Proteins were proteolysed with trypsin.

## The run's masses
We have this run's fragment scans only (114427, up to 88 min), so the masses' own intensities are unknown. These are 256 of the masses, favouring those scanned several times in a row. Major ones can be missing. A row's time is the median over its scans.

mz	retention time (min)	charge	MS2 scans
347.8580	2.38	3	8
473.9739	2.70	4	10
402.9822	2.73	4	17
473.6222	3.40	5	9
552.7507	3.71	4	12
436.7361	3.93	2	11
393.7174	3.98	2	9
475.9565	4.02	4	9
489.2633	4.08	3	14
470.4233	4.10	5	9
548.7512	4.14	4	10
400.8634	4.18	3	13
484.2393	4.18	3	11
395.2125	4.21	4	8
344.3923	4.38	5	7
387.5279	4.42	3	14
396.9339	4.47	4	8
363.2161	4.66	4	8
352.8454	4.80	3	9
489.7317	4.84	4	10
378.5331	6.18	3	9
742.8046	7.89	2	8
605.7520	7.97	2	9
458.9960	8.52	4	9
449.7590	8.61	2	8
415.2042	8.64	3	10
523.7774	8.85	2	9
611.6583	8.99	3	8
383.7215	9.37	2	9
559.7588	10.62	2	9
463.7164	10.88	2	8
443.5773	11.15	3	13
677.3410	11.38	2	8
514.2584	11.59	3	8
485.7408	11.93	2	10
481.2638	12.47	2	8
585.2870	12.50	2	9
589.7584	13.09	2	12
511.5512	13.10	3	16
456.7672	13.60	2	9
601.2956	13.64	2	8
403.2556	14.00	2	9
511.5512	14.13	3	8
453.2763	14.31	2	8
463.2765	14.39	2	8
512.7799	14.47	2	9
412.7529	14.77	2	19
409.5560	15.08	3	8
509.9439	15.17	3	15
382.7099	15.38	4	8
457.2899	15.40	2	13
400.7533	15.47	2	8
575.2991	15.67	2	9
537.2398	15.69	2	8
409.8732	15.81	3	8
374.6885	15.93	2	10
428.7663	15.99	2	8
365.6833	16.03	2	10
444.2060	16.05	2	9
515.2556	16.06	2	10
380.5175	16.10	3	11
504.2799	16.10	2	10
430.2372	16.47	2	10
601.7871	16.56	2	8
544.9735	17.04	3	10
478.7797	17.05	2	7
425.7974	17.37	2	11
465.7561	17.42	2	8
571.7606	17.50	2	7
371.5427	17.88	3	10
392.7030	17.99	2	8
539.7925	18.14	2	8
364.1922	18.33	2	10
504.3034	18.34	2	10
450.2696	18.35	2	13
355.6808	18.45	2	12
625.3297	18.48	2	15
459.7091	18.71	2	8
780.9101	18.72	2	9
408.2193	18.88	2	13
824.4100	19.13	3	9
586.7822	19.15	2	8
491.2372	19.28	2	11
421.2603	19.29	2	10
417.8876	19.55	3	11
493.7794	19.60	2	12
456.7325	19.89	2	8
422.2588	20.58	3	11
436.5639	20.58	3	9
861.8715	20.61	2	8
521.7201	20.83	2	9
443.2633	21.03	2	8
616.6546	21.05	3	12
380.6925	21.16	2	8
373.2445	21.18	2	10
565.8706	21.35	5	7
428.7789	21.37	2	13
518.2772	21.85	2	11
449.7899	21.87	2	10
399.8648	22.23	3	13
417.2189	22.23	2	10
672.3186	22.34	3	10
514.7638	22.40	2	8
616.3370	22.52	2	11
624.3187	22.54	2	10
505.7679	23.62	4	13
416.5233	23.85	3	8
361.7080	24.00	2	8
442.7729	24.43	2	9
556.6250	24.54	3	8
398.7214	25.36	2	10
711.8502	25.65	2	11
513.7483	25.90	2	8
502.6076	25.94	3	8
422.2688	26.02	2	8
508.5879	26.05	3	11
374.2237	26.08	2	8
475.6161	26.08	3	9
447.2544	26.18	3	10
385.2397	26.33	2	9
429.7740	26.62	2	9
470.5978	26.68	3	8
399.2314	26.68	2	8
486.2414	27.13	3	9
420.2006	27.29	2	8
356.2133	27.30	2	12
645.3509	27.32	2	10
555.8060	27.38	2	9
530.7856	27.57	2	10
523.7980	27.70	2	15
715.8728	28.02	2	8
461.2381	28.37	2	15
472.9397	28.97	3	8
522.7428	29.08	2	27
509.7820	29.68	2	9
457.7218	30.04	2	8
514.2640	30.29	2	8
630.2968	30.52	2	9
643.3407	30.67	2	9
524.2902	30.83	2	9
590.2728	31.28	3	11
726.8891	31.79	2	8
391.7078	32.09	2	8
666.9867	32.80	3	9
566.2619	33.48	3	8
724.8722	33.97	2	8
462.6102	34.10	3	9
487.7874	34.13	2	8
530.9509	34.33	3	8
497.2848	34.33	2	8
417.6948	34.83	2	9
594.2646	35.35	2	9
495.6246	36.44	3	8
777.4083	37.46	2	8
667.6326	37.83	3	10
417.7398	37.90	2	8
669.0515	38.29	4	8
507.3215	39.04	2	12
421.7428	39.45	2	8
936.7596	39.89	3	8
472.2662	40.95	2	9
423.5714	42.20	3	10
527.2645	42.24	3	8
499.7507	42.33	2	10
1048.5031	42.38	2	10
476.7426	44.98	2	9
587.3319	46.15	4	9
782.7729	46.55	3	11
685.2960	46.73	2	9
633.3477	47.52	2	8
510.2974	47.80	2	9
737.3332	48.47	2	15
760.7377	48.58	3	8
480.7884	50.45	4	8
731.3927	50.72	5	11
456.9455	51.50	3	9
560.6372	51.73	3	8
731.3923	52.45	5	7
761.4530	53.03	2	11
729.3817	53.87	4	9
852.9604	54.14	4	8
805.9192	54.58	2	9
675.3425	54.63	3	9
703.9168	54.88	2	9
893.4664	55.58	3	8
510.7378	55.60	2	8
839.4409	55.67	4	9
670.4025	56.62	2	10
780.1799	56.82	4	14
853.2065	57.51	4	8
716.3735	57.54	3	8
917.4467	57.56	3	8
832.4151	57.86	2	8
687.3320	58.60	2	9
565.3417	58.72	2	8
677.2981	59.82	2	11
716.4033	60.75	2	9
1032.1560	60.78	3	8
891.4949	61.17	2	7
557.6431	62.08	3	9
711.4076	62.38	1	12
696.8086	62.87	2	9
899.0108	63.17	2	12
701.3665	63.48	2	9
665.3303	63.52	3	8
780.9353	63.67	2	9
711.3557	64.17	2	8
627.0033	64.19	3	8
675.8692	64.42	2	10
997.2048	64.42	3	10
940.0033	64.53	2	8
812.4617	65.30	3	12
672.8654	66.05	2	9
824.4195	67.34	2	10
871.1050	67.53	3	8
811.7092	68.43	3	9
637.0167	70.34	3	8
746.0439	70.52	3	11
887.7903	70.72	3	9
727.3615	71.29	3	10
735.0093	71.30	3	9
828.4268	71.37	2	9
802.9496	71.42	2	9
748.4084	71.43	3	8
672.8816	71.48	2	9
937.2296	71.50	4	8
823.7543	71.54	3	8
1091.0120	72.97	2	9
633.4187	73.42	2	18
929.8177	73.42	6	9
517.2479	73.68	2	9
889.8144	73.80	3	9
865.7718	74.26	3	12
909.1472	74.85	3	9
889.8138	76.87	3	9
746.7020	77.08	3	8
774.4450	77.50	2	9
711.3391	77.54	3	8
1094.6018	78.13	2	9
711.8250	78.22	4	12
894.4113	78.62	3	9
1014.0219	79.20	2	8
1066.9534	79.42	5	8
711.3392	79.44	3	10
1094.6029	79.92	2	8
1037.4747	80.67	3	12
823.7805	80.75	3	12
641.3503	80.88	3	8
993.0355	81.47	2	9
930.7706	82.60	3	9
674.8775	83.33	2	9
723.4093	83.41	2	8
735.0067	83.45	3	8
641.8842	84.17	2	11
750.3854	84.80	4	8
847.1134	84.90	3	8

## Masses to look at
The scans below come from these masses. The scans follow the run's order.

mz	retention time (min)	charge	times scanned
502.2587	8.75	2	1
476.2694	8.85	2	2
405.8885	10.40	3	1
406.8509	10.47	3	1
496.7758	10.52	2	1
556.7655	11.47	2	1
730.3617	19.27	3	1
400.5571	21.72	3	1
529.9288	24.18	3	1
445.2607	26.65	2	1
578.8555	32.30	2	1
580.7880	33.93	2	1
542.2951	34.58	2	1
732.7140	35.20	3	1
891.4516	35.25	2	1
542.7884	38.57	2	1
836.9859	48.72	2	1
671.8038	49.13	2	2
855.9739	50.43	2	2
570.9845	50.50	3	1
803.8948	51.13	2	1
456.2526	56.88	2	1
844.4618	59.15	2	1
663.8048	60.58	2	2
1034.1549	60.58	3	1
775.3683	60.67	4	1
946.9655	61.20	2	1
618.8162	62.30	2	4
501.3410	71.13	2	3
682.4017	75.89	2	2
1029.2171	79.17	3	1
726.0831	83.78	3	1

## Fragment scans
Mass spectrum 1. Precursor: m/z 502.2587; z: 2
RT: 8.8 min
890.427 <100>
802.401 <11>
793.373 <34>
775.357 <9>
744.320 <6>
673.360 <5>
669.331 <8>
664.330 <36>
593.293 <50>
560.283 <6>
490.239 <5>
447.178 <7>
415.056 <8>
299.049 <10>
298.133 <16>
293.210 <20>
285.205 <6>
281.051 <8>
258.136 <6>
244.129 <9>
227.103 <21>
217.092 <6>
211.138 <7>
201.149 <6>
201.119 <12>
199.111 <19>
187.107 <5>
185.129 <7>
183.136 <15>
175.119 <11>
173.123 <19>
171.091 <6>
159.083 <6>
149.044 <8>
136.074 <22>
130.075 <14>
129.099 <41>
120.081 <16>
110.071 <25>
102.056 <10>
Marked peaks:
immonium E 102.056
immonium Y 136.074
y5 593.293
y6 664.330
y7-H2O 775.357
y7 793.373
y8 890.427
Rank 1: LPEAPGYEK
Confidence: almost certain, 99%

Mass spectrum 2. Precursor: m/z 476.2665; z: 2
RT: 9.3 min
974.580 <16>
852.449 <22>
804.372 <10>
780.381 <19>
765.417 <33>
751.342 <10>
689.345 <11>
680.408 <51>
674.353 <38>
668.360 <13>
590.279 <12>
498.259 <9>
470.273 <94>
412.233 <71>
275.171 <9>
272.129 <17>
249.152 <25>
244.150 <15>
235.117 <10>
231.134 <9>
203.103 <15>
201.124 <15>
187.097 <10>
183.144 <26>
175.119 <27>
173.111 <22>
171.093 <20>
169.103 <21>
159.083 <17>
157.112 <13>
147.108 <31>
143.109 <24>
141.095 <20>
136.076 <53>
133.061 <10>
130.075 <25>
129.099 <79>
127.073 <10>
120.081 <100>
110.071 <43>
Marked peaks:
y1 175.119
b3 272.129
y4 470.273
y6 680.408
y8 852.449
Rank 1: VGDPLPPTR
Confidence: almost certain, 98%

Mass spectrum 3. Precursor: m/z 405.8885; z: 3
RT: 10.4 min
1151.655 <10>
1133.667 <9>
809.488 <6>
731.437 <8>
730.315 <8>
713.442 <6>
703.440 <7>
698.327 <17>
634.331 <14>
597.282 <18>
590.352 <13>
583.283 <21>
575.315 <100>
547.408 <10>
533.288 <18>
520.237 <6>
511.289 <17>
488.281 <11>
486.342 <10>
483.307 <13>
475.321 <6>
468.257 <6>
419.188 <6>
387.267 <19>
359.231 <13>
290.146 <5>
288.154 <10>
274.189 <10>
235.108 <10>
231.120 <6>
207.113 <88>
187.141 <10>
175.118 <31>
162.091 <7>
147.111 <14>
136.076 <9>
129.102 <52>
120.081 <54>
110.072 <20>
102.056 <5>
Marked peaks:
y1 175.118
y2 274.189
y3 387.267
b4 468.257
y4 486.342
b5 583.283
b6 730.315
Rank 1: DRPVDM[+15.9949]VIVR
Confidence: highly likely, 90%

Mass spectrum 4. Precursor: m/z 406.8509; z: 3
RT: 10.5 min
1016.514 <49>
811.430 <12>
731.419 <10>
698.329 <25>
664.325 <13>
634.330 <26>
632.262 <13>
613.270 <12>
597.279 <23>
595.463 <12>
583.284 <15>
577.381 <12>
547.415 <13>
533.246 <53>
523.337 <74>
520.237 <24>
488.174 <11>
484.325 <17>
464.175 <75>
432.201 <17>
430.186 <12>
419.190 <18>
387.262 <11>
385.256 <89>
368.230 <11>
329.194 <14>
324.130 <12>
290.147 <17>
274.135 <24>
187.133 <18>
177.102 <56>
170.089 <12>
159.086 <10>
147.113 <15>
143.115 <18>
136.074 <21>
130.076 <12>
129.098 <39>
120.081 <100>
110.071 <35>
Marked peaks:
b3 274.135
y4 533.246
Rank 1: TTADPEAWDGR
Confidence: less likely, 30%

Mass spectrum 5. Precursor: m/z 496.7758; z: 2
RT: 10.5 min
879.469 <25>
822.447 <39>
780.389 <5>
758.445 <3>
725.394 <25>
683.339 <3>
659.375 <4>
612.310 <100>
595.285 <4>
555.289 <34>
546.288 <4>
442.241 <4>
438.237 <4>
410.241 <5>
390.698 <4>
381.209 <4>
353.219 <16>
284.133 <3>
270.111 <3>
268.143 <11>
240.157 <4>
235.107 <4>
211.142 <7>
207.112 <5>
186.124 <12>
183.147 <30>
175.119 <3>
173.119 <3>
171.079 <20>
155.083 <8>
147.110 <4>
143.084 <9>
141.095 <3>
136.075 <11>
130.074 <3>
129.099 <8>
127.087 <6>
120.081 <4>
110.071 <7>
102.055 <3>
Marked peaks:
immonium Y 136.075
y1 147.110
y2-H2O 186.124
a2 207.112
b2 235.107
y5 546.288
y6 659.375
y7 758.445
Rank 1: YAVIVQDGK
Confidence: highly likely, 90%

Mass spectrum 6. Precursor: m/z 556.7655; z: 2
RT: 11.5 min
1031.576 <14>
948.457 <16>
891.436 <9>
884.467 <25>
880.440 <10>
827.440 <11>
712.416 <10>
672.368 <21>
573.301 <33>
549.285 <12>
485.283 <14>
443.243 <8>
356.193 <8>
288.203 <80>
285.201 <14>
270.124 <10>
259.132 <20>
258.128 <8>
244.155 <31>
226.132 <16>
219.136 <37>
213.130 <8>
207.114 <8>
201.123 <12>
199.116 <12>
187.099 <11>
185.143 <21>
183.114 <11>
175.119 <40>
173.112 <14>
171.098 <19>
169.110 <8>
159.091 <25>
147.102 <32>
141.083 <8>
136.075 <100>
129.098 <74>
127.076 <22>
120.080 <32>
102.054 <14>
Marked peaks:
immonium Y 136.075
y1 175.119
y2 288.203
y4-CH4SO 485.283
y4 549.285
y6-CH4SO 712.416
y7-CH4SO 827.440
y7 891.436
y8 948.457
Rank 1: YGDNLM[+15.9949]NIR at M+1
Confidence: almost certain, 99%

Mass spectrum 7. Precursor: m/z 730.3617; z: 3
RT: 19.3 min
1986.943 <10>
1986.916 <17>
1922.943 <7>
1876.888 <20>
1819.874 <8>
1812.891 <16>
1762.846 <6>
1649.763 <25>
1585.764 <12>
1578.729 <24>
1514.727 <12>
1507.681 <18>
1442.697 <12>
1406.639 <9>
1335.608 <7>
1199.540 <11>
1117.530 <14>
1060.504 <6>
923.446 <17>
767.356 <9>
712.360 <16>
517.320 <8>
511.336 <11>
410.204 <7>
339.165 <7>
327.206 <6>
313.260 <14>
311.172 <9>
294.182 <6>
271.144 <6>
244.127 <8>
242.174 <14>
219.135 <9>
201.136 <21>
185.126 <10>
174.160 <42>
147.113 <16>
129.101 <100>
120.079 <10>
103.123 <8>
Marked peaks:
immonium F 120.079
y1-H2O 129.101
y1 147.113
b2 185.126
internal-AAT 244.127
y2 294.182
b5-NH3 410.204
y6 767.356
y8 923.446
y9 1060.504
y10 1117.530
y12 1335.608
y13 1406.639
y14 1507.681
y15-CH4SO 1514.727
y15 1578.729
y16-CH4SO 1585.764
y16 1649.763
y17 1762.846
y19-CH4SO 1812.891
y18 1819.874
y19 1876.888
y20-H2O 1986.943
Rank 1: LAQGGLAATAAM[+15.9949]GHGVTEDQFK
Confidence: almost certain, 99%

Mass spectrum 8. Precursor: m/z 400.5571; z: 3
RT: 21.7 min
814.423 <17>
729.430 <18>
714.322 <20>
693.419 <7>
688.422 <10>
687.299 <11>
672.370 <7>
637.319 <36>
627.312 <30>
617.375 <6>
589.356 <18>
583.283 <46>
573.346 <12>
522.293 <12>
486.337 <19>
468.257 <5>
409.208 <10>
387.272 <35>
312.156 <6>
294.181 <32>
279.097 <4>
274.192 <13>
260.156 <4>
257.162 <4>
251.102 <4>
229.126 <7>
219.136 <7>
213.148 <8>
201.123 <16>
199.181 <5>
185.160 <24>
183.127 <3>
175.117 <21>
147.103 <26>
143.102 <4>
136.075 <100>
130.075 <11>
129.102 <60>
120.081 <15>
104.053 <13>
Relative to scan 3, the neutral mass is about 15.99 Da lighter. Shared peaks include scan 3's b4, b5, y1, y2, y3 and y4. Shifted by that mass: that scan's b6 to 714.322.
Marked peaks:
immonium M 104.053
y1 175.117
y2-NH3 257.162
y2 274.192
internal-PVD 312.156
y3 387.272
b4 468.257
y4 486.337
b5 583.283
y5 617.375
b6 714.322
Rank 1: DRPVDMVIVR
Confidence: almost certain, 99%

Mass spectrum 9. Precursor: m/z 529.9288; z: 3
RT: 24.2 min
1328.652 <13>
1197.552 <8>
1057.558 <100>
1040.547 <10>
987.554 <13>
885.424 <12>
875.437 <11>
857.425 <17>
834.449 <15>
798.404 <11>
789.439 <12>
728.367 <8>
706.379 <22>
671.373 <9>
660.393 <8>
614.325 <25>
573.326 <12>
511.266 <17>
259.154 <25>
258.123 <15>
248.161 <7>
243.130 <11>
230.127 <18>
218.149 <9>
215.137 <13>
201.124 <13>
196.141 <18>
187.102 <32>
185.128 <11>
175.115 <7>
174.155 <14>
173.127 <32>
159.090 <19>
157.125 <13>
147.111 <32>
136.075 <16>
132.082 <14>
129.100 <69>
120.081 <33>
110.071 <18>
Marked peaks:
immonium H 110.071
y1-H2O 129.100
immonium Y 136.075
y1 147.111
immonium W 159.090
y2-NH3 201.124
y2 218.149
a2 230.127
b2 258.123
y6 706.379
y10-H2O 1197.552
y11 1328.652
Rank 1: AWLEENHPDLYAK at M+2
Confidence: more likely than not, 80%

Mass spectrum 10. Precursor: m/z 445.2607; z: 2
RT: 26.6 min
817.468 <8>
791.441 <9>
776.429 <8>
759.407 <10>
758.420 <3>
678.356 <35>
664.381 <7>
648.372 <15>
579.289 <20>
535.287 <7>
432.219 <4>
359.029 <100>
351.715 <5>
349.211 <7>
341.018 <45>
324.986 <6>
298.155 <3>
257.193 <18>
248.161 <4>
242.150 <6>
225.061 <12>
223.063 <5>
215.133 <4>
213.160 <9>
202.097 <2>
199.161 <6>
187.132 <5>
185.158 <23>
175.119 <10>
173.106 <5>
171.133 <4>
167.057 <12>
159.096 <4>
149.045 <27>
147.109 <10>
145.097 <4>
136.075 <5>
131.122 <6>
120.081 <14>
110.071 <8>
Marked peaks:
b2 242.150
y2 248.161
y3 349.211
y4 535.287
y5 648.372
y6-H2O 758.420
y6-NH3 759.407
y6 776.429
Rank 1: IQLWTTK
Confidence: highly likely, 90%
Likely also present: VLVFQER/2 at m/z 445.76, with y1 175.119, b2 213.160, y3 432.219, y4 579.289, y5 678.356, y6 791.441

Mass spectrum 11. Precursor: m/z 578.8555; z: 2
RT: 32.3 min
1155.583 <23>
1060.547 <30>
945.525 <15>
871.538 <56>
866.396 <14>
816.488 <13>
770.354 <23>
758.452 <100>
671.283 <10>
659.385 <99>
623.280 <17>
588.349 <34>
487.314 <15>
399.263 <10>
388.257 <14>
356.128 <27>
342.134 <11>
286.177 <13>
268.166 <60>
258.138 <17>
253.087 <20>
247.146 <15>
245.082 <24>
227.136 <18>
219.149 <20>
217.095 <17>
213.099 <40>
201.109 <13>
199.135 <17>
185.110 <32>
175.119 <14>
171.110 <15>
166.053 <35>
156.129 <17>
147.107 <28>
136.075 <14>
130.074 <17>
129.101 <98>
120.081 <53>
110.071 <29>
Marked peaks:
y1 175.119
b3-H2O 268.166
b3 286.177
b4 399.263
y6 588.349
y7 659.385
y8 758.452
y9 871.538
Rank 1: ATILVATAVAAR
Confidence: highly likely, 90%

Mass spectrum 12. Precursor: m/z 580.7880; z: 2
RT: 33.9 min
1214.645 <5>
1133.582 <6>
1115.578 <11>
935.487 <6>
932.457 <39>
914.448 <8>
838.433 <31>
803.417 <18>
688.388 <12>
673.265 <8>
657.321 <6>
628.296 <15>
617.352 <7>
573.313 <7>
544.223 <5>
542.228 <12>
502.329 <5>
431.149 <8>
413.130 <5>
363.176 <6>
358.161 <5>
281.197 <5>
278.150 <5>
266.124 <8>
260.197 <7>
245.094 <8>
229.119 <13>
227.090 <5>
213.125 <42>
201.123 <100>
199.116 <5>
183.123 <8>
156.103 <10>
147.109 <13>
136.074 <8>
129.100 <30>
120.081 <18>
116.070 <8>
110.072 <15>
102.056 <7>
Marked peaks:
immonium E 102.056
a2 201.123
b2 229.119
y2 260.197
b3 358.161
y4 502.329
b5 544.223
y5 617.352
y6 688.388
y7 803.417
y8-H2O 914.448
y8 932.457
Rank 1: DIEDADELIK
Confidence: almost certain, 99%

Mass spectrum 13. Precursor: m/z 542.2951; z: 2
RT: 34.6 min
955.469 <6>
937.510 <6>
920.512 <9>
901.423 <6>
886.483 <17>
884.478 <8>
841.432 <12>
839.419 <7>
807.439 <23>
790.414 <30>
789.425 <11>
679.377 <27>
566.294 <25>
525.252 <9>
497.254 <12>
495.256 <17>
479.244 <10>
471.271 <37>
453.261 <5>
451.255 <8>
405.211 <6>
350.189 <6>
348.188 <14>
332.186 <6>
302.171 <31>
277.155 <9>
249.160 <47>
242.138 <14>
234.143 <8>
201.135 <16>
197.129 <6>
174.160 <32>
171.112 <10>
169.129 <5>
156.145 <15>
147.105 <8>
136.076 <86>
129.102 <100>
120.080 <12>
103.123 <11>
Marked peaks:
immonium F 120.080
y1-H2O 129.102
immonium Y 136.076
y2 234.143
a2 249.160
b2 277.155
y3 348.188
b3 405.211
y4 495.256
y5 566.294
y6 679.377
y7-H2O 789.425
y7-NH3 790.414
y7 807.439
y8 920.512
Rank 1: YLQLAFNSK
Confidence: almost certain, 99%

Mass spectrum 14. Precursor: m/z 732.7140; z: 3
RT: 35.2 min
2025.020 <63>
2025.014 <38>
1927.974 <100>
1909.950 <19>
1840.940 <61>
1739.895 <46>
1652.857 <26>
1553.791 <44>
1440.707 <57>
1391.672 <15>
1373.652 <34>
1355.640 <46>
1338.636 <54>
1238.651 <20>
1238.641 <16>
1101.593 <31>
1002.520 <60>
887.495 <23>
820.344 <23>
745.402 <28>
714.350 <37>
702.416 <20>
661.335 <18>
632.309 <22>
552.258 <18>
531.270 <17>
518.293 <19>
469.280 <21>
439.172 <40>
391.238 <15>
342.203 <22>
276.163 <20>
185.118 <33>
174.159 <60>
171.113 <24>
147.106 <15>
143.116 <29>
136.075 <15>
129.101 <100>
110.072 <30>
Marked peaks:
immonium H 110.072
a2 143.116
b2 171.113
y2 276.163
y4 518.293
y6 702.416
y8 887.495
y9 1002.520
y10 1101.593
y11 1238.651
y13 1440.707
y14 1553.791
y15 1652.857
y16 1739.895
y17 1840.940
y18-H2O 1909.950
y18 1927.974
y19 2025.020
Rank 1: VAPSTSVISDHVDNAAILETR at M+1
Confidence: almost certain, 99%

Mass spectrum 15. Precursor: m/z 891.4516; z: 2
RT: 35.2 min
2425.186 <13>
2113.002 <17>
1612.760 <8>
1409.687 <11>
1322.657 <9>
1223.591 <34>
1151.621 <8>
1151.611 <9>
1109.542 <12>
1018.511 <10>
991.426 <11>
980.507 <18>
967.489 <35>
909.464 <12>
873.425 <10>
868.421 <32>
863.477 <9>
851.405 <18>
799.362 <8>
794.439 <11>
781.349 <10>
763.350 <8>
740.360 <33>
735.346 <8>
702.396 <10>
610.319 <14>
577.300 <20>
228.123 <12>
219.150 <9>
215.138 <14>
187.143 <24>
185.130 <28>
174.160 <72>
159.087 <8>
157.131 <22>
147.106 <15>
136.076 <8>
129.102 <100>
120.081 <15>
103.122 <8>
Marked peaks:
y1-H2O 129.102
immonium Y 136.076
a2 187.143
b2 215.138
y6 610.319
y8 794.439
b9 873.425
y9 909.464
y10 980.507
y11 1109.542
y12 1223.591
y13 1322.657
y14 1409.687
Rank 1: TLGTSVNEADAIAAASYK
Confidence: almost certain, 99%

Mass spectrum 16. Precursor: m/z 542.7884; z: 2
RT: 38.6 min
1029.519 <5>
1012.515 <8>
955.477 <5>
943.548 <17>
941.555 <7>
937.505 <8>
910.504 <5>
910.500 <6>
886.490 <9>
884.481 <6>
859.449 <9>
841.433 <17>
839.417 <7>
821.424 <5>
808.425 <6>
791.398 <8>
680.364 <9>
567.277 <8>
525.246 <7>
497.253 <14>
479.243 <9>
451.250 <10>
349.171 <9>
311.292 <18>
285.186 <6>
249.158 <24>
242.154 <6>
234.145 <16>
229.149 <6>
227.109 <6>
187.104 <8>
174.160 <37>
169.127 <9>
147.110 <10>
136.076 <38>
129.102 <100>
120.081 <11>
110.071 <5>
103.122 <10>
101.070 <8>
Relative to scan 13, this peptide measures about 0.99 Da heavier. Shared peaks include scan 13's y2. Moved by the same mass: scan 13's y3 to 349.171, y5 to 567.277, y6 to 680.364, y7 to 808.425.
Marked peaks:
immonium Q 101.070
immonium F 120.081
y1-H2O 129.102
immonium Y 136.076
y2 234.145
a2 249.158
y3 349.171
y5 567.277
y6 680.364
y7-NH3 791.398
y7 808.425
Rank 1: YLQLAFN[+0.9840]SK
Confidence: highly likely, 90%

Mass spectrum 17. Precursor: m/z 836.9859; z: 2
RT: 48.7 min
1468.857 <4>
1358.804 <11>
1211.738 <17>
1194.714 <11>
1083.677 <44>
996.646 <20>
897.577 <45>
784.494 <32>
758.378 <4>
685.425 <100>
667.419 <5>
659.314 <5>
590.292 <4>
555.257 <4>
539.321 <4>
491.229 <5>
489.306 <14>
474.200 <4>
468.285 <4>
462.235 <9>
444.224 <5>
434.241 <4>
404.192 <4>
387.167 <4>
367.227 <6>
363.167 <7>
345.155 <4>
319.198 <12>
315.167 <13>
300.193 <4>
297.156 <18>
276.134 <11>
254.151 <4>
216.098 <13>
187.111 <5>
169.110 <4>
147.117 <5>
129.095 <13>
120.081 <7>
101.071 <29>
Marked peaks:
immonium Q 101.071
immonium F 120.081
internal-SQ 216.098
internal-PVG 254.151
internal-QF 276.134
b3-H2O 297.156
internal-SVI 300.193
b3 315.167
y3 319.198
internal-SQF-H2O 345.155
internal-SQF 363.167
internal-QFQ 404.192
a4 434.241
b4-H2O 444.224
b4 462.235
internal-PVGIT 468.285
y5 489.306
internal-SQFQ 491.229
internal-PVGITA 539.321
b5 590.292
b6-H2O 659.314
y7-H2O 667.419
y7 685.425
b7-H2O 758.378
y8 784.494
y9 897.577
y10 996.646
y11 1083.677
y12-NH3 1194.714
y12 1211.738
y13 1358.804
y14-H2O 1468.857
Rank 1: VSQFQSVIVPVGITAK
Confidence: almost certain, 99%

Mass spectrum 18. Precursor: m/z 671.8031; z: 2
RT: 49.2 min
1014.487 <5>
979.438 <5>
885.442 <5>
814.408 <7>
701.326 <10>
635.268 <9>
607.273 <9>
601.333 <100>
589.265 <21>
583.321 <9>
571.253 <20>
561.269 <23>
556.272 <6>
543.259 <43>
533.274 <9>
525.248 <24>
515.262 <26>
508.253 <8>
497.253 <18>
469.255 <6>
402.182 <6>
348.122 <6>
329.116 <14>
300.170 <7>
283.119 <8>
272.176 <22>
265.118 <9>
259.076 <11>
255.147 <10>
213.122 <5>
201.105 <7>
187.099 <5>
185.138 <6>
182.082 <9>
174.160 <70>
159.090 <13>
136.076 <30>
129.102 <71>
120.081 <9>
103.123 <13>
Marked peaks:
immonium Y 136.076
immonium W 159.090
y1 182.082
y2-CH4SO 265.118
a2 272.176
b2 300.170
y2 329.116
b6 701.326
b7 814.408
b8 885.442
y9-CH4SO 979.438
b9 1014.487
Rank 1: WLSGEQLAEM[+15.9949]Y
Confidence: highly likely, 90%

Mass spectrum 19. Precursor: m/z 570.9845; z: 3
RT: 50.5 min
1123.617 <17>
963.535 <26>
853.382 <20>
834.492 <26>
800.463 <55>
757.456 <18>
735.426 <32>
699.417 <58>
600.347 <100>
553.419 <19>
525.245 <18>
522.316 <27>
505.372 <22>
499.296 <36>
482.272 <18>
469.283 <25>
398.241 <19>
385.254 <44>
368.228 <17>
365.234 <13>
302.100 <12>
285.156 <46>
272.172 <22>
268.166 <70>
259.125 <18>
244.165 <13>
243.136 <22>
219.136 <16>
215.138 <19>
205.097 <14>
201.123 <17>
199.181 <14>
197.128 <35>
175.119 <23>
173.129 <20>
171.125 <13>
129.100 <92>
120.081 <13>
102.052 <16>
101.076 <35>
Marked peaks:
y1 175.119
b3 285.156
internal-ADD 302.100
y3-NH3 368.228
y3 385.254
b4 398.241
y4-NH3 482.272
y4 499.296
y5 600.347
y6 699.417
y7 800.463
Rank 1: GVQIVADDLTVTNPLR
Confidence: almost certain, 99%

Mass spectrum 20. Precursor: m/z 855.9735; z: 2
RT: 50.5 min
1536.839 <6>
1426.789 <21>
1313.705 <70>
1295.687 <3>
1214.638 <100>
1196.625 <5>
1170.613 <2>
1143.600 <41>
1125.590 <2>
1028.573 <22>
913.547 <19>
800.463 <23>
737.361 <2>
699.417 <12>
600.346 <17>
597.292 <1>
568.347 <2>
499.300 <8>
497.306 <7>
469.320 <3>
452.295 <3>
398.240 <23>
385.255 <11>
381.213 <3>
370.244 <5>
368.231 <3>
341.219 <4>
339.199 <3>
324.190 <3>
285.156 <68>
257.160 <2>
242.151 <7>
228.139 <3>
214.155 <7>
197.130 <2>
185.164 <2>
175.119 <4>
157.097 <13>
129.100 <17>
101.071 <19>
Same neutral mass as scan 19, in a different charge state and at about the same time. Recurring here: scan 19's b3, b4, y1, y3, y4, y5, y6 and y7.
Marked peaks:
immonium Q 101.071
a2 129.100
b2 157.097
y1 175.119
internal-QI-CO 214.155
internal-QI 242.151
a3 257.160
b3 285.156
internal-VQI 341.219
y3-NH3 368.231
a4 370.244
b4-NH3 381.213
y3 385.255
b4 398.240
b5 497.306
y4 499.300
b6 568.347
y5 600.346
y6 699.417
y7 800.463
y8 913.547
y9 1028.573
y10-H2O 1125.590
y10 1143.600
y11-H2O 1196.625
y11 1214.638
y12-H2O 1295.687
y12 1313.705
y13 1426.789
b15 1536.839
Rank 1: GVQIVADDLTVTNPLR
Confidence: almost certain, 99%

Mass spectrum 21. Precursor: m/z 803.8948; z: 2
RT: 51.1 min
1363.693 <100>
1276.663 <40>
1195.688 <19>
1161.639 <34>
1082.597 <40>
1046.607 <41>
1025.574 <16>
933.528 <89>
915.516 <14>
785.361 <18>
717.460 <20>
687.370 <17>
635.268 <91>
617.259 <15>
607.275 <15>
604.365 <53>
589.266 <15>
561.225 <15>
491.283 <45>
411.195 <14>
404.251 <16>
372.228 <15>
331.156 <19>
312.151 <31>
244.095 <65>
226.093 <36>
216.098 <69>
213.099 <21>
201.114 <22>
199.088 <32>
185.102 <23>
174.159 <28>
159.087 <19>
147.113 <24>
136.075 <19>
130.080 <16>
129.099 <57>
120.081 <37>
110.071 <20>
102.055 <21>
Marked peaks:
immonium E 102.055
y1 147.113
a2 216.098
b2 244.095
y4 404.251
y5 491.283
y6 604.365
y7 717.460
y9-H2O 915.516
y9 933.528
y10 1046.607
y11 1161.639
y12 1276.663
y13 1363.693
Rank 1: NESDDLESILSTGVK
Confidence: almost certain, 99%

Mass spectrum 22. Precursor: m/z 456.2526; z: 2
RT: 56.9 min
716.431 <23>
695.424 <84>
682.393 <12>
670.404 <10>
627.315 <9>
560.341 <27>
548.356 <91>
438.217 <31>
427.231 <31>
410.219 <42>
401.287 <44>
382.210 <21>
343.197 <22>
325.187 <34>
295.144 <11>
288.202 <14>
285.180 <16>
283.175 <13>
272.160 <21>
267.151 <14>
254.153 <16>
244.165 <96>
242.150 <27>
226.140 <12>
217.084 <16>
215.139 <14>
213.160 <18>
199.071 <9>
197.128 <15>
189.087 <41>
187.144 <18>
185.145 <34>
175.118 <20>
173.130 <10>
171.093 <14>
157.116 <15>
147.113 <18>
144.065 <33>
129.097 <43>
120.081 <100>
Marked peaks:
immonium F 120.081
y1 175.118
a2 189.087
b2-H2O 199.071
b2 217.084
y2 288.202
y3 401.287
y4 548.356
y5 695.424
Rank 1: DTFFLLR
Confidence: almost certain, 98%
Likely also present: LGANAILGVSLAAAK/3 at m/z 456.95, with y1 147.113, b3 242.150, b5 427.231, y6 560.341, y8 716.431

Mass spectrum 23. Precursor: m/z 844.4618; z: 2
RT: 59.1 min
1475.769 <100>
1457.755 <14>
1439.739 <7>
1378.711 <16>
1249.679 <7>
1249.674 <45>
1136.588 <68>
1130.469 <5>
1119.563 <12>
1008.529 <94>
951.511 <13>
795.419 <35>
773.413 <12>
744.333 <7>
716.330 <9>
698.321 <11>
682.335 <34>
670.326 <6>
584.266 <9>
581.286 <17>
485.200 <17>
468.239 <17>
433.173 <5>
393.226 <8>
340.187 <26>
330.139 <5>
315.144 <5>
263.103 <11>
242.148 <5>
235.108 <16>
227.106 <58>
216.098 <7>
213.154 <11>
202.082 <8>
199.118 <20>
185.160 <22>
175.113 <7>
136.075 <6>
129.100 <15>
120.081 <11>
Marked peaks:
immonium F 120.081
internal-LQ 242.148
internal-LPE 340.187
y3 393.226
y5 581.286
y6 682.335
y7 795.419
y8 951.511
y9 1008.529
y10-NH3 1119.563
y10 1136.588
y11 1249.674
y12 1378.711
y13-H2O 1457.755
y13 1475.769
Rank 1: VLPELQGK[+27.9949]LTGMAFR
Confidence: highly likely, 90%

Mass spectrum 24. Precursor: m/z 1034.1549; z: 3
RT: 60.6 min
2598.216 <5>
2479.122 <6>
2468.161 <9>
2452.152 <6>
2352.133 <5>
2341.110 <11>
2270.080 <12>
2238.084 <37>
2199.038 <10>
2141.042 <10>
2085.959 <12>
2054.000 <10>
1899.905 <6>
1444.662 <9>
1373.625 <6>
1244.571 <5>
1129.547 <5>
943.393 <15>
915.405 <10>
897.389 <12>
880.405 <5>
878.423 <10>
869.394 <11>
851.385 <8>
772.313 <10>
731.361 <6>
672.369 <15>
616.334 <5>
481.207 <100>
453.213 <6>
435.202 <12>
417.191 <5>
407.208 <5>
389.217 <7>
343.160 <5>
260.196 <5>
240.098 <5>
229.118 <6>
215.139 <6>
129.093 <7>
Marked peaks:
a2 215.139
internal-AAAE 343.160
y6 672.369
y10 1129.547
y11 1244.571
y12 1373.625
y13 1444.662
y18 1899.905
y20 2085.959
y21 2199.038
y22 2270.080
y23 2341.110
y24-NH3 2452.152
y25 2598.216
Rank 1: ELEQEQAAIADAAAELAEDAEEQPADNKK at M+3
Confidence: highly likely, 85%

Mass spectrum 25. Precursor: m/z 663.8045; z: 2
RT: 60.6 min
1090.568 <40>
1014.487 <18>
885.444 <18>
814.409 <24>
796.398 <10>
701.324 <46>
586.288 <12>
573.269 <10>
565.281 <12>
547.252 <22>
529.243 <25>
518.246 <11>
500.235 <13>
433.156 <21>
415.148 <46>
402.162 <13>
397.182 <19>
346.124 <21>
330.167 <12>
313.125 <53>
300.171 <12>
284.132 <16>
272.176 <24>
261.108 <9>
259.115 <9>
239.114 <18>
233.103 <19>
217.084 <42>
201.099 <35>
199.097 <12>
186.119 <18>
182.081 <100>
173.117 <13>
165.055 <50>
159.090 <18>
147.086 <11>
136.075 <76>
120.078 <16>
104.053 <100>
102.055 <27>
Relative to scan 18, the neutral mass is about 16.00 Da lighter. The peaks in common include that scan's b2, b6, b7, b8, b9 and y1. Shifted by that mass: that scan's y2 to 313.125.
Marked peaks:
immonium E 102.055
immonium M 104.053
immonium Y 136.075
immonium W 159.090
y1 182.081
a2 272.176
b2 300.171
y2 313.125
internal-SGEQ 402.162
b5 573.269
b6 701.324
b7-H2O 796.398
b7 814.409
b8 885.444
b9 1014.487
Rank 1: WLSGEQLAEMY
Confidence: almost certain, 99%

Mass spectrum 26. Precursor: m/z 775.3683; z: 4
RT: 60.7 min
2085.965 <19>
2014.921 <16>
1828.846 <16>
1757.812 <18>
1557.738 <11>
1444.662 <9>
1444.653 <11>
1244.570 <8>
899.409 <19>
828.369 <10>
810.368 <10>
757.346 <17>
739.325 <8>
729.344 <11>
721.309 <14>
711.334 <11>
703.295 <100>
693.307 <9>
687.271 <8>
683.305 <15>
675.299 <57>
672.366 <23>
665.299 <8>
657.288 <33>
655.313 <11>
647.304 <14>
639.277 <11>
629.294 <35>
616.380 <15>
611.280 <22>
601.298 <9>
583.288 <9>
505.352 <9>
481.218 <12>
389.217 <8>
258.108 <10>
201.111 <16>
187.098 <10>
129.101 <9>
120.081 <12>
Marked peaks:
y1-H2O 129.101
internal-ADA 258.108
y6 672.366
a6 729.344
b6-H2O 739.325
b6 757.346
b7-H2O 810.368
b7 828.369
b8 899.409
y11 1244.570
y13 1444.653
y14 1557.738
y16 1757.812
y17 1828.846
y19 2014.921
y20 2085.965
Rank 1: ELEQEQAAIADAAAELAEDAEEQPADNKK at M+1
Confidence: highly likely, 90%

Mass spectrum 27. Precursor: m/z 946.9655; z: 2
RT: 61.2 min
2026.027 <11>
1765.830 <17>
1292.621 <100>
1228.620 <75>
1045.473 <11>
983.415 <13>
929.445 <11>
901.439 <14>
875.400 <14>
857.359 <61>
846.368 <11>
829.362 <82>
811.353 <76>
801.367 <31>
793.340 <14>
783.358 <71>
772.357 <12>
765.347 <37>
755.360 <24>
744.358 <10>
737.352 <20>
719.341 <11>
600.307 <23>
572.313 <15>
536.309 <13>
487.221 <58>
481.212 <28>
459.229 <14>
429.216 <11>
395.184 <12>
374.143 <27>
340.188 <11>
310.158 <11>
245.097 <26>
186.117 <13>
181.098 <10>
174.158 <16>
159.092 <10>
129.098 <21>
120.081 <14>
Marked peaks:
immonium W 159.092
b2-CH4SO 181.098
b2 245.097
internal-PEL 340.188
b3 374.143
a4 459.229
b4 487.221
b5-CH4SO 536.309
a5 572.313
b5 600.307
y8 983.415
y11 1292.621
Rank 1: M[+15.9949]PELIPVLSESMWDTK at M+1
Confidence: about even, 50%
Not ruled out: MP[+15.9949]ELIPVLSESMWDTK at M+1, less likely, 20%

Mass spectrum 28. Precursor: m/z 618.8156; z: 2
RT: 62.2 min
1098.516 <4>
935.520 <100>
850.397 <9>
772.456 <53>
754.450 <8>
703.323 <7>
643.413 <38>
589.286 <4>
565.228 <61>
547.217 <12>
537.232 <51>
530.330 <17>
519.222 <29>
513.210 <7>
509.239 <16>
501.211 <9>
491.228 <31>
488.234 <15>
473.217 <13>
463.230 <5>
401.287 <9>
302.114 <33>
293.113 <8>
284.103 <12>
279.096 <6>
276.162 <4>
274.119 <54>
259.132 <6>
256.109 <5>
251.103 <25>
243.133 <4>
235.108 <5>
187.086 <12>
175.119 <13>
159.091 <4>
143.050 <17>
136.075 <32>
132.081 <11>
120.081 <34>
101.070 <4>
Marked peaks:
immonium Y 136.075
immonium W 159.091
y1 175.119
internal-EI 243.133
a2 274.119
b2-H2O 284.103
internal-YE 293.113
b2 302.114
y3 401.287
y4 530.330
y5 643.413
y6-H2O 754.450
y6 772.456
y7 935.520
Rank 1: DWYEIELLR
Confidence: almost certain, 99%

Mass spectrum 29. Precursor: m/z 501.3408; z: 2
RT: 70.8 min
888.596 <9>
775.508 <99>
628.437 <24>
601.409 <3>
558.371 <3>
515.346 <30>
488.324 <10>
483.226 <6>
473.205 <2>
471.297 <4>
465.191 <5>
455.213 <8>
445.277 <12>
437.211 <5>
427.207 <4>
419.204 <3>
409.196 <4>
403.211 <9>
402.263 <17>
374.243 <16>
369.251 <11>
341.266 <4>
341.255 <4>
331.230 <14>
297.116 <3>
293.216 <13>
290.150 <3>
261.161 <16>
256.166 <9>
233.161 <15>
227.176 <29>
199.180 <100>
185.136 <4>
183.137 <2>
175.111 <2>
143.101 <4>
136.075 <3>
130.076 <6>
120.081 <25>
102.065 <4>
Marked peaks:
immonium F 120.081
a2 199.180
b2 227.176
internal-LAA 256.166
internal-IF 261.161
y3 331.230
internal-LLAA 369.251
b3 374.243
y4 402.263
internal-FLLA 445.277
y5 515.346
y6 628.437
y7 775.508
y8 888.596
Rank 1: LIFLLAAIK
Confidence: almost certain, 99%

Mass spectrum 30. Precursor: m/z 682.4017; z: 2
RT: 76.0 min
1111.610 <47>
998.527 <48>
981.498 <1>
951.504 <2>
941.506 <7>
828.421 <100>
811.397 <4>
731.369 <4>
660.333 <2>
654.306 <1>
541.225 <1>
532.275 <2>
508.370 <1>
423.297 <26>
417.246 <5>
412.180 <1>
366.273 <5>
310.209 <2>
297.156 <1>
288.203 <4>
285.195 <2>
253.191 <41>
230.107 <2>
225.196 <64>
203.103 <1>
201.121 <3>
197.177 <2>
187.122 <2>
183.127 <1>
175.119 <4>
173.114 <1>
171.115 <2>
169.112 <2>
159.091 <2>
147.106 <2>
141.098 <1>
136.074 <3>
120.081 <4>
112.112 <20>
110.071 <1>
Marked peaks:
a1 112.112
y1 175.119
a2 225.196
b2 253.191
y2 288.203
internal-PAQ 297.156
b3 366.273
internal-PAQD 412.180
y3 417.246
b4 423.297
y4 532.275
internal-PAQDE 541.225
internal-PAQDEL 654.306
y5 660.333
y6 731.369
y7-NH3 811.397
y7 828.421
y8 941.506
y9-NH3 981.498
y9 998.527
y10 1111.610
Rank 1: [+26.0157]-LLIGLPAQDELR
Confidence: highly likely, 85%

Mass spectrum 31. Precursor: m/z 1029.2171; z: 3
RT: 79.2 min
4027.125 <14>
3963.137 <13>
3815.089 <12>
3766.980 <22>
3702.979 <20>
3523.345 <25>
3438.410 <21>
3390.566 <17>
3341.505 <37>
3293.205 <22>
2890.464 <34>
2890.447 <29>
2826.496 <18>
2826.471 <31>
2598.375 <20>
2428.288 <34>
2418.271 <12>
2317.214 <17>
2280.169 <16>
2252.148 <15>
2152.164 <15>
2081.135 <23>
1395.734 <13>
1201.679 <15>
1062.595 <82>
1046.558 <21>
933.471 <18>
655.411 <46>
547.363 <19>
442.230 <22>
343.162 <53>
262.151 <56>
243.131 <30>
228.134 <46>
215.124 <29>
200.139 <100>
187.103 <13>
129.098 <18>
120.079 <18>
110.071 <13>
Marked peaks:
immonium F 120.079
b2 243.131
y7 655.411
b8 933.471
y20 2081.135
y21 2152.164
y23 2428.288
y25 2598.375
Rank 1: ELLMGIFEAGFEKPSPIQEEAIPVAIAGK at M+1
Confidence: about even, 60%

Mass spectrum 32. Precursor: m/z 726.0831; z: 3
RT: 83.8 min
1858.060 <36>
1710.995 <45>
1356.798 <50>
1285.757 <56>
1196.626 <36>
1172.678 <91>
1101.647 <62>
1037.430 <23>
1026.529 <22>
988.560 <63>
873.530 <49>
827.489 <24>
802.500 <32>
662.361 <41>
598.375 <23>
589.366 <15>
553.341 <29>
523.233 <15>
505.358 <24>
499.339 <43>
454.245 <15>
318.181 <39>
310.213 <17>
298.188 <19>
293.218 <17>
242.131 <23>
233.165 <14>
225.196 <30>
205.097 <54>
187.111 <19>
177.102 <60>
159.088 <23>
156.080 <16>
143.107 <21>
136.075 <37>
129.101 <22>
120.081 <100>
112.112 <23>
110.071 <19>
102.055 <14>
Marked peaks:
immonium F 120.081
y1-H2O 129.101
a2 177.102
b2 205.097
b3 318.181
y4 499.339
y7 802.500
y16^2 827.489
y8 873.530
y9 988.560
y10 1101.647
y11 1172.678
y12 1285.757
y13 1356.798
y17 1710.995
y18 1858.060
Rank 1: GFLFGPSLALAIDAGFVPVRK at M+1
Confidence: almost certain, 99%

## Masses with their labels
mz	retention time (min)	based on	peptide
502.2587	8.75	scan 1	LPEAPGYEK
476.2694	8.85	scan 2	VGDPLPPTR
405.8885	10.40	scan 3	DRPVDM[+15.9949]VIVR
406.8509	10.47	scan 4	TTADPEAWDGR (only a guess)
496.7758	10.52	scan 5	YAVIVQDGK
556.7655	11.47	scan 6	YGDNLM[+15.9949]NIR at M+1
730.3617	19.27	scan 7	LAQGGLAATAAM[+15.9949]GHGVTEDQFK
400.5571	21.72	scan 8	DRPVDMVIVR
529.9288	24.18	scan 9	AWLEENHPDLYAK at M+2 (uncertain)
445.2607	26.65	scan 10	IQLWTTK
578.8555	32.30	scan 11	ATILVATAVAAR
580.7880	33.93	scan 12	DIEDADELIK
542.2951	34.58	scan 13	YLQLAFNSK
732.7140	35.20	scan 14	VAPSTSVISDHVDNAAILETR at M+1
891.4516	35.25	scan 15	TLGTSVNEADAIAAASYK
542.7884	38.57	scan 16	YLQLAFN[+0.9840]SK
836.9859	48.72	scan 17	VSQFQSVIVPVGITAK
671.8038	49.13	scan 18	WLSGEQLAEM[+15.9949]Y
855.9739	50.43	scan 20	GVQIVADDLTVTNPLR
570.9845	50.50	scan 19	GVQIVADDLTVTNPLR
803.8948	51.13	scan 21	NESDDLESILSTGVK
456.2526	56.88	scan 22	DTFFLLR
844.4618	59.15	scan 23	VLPELQGK[+27.9949]LTGMAFR
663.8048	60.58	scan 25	WLSGEQLAEMY
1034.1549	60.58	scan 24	ELEQEQAAIADAAAELAEDAEEQPADNKK at M+3
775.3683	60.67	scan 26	ELEQEQAAIADAAAELAEDAEEQPADNKK at M+1
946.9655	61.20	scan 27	M[+15.9949]PELIPVLSESMWDTK at M+1 (uncertain)
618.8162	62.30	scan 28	DWYEIELLR
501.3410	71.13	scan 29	LIFLLAAIK
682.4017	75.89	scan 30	[+26.0157]-LLIGLPAQDELR
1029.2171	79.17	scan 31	ELLMGIFEAGFEKPSPIQEEAIPVAIAGK at M+1 (uncertain)
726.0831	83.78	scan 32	GFLFGPSLALAIDAGFVPVRK at M+1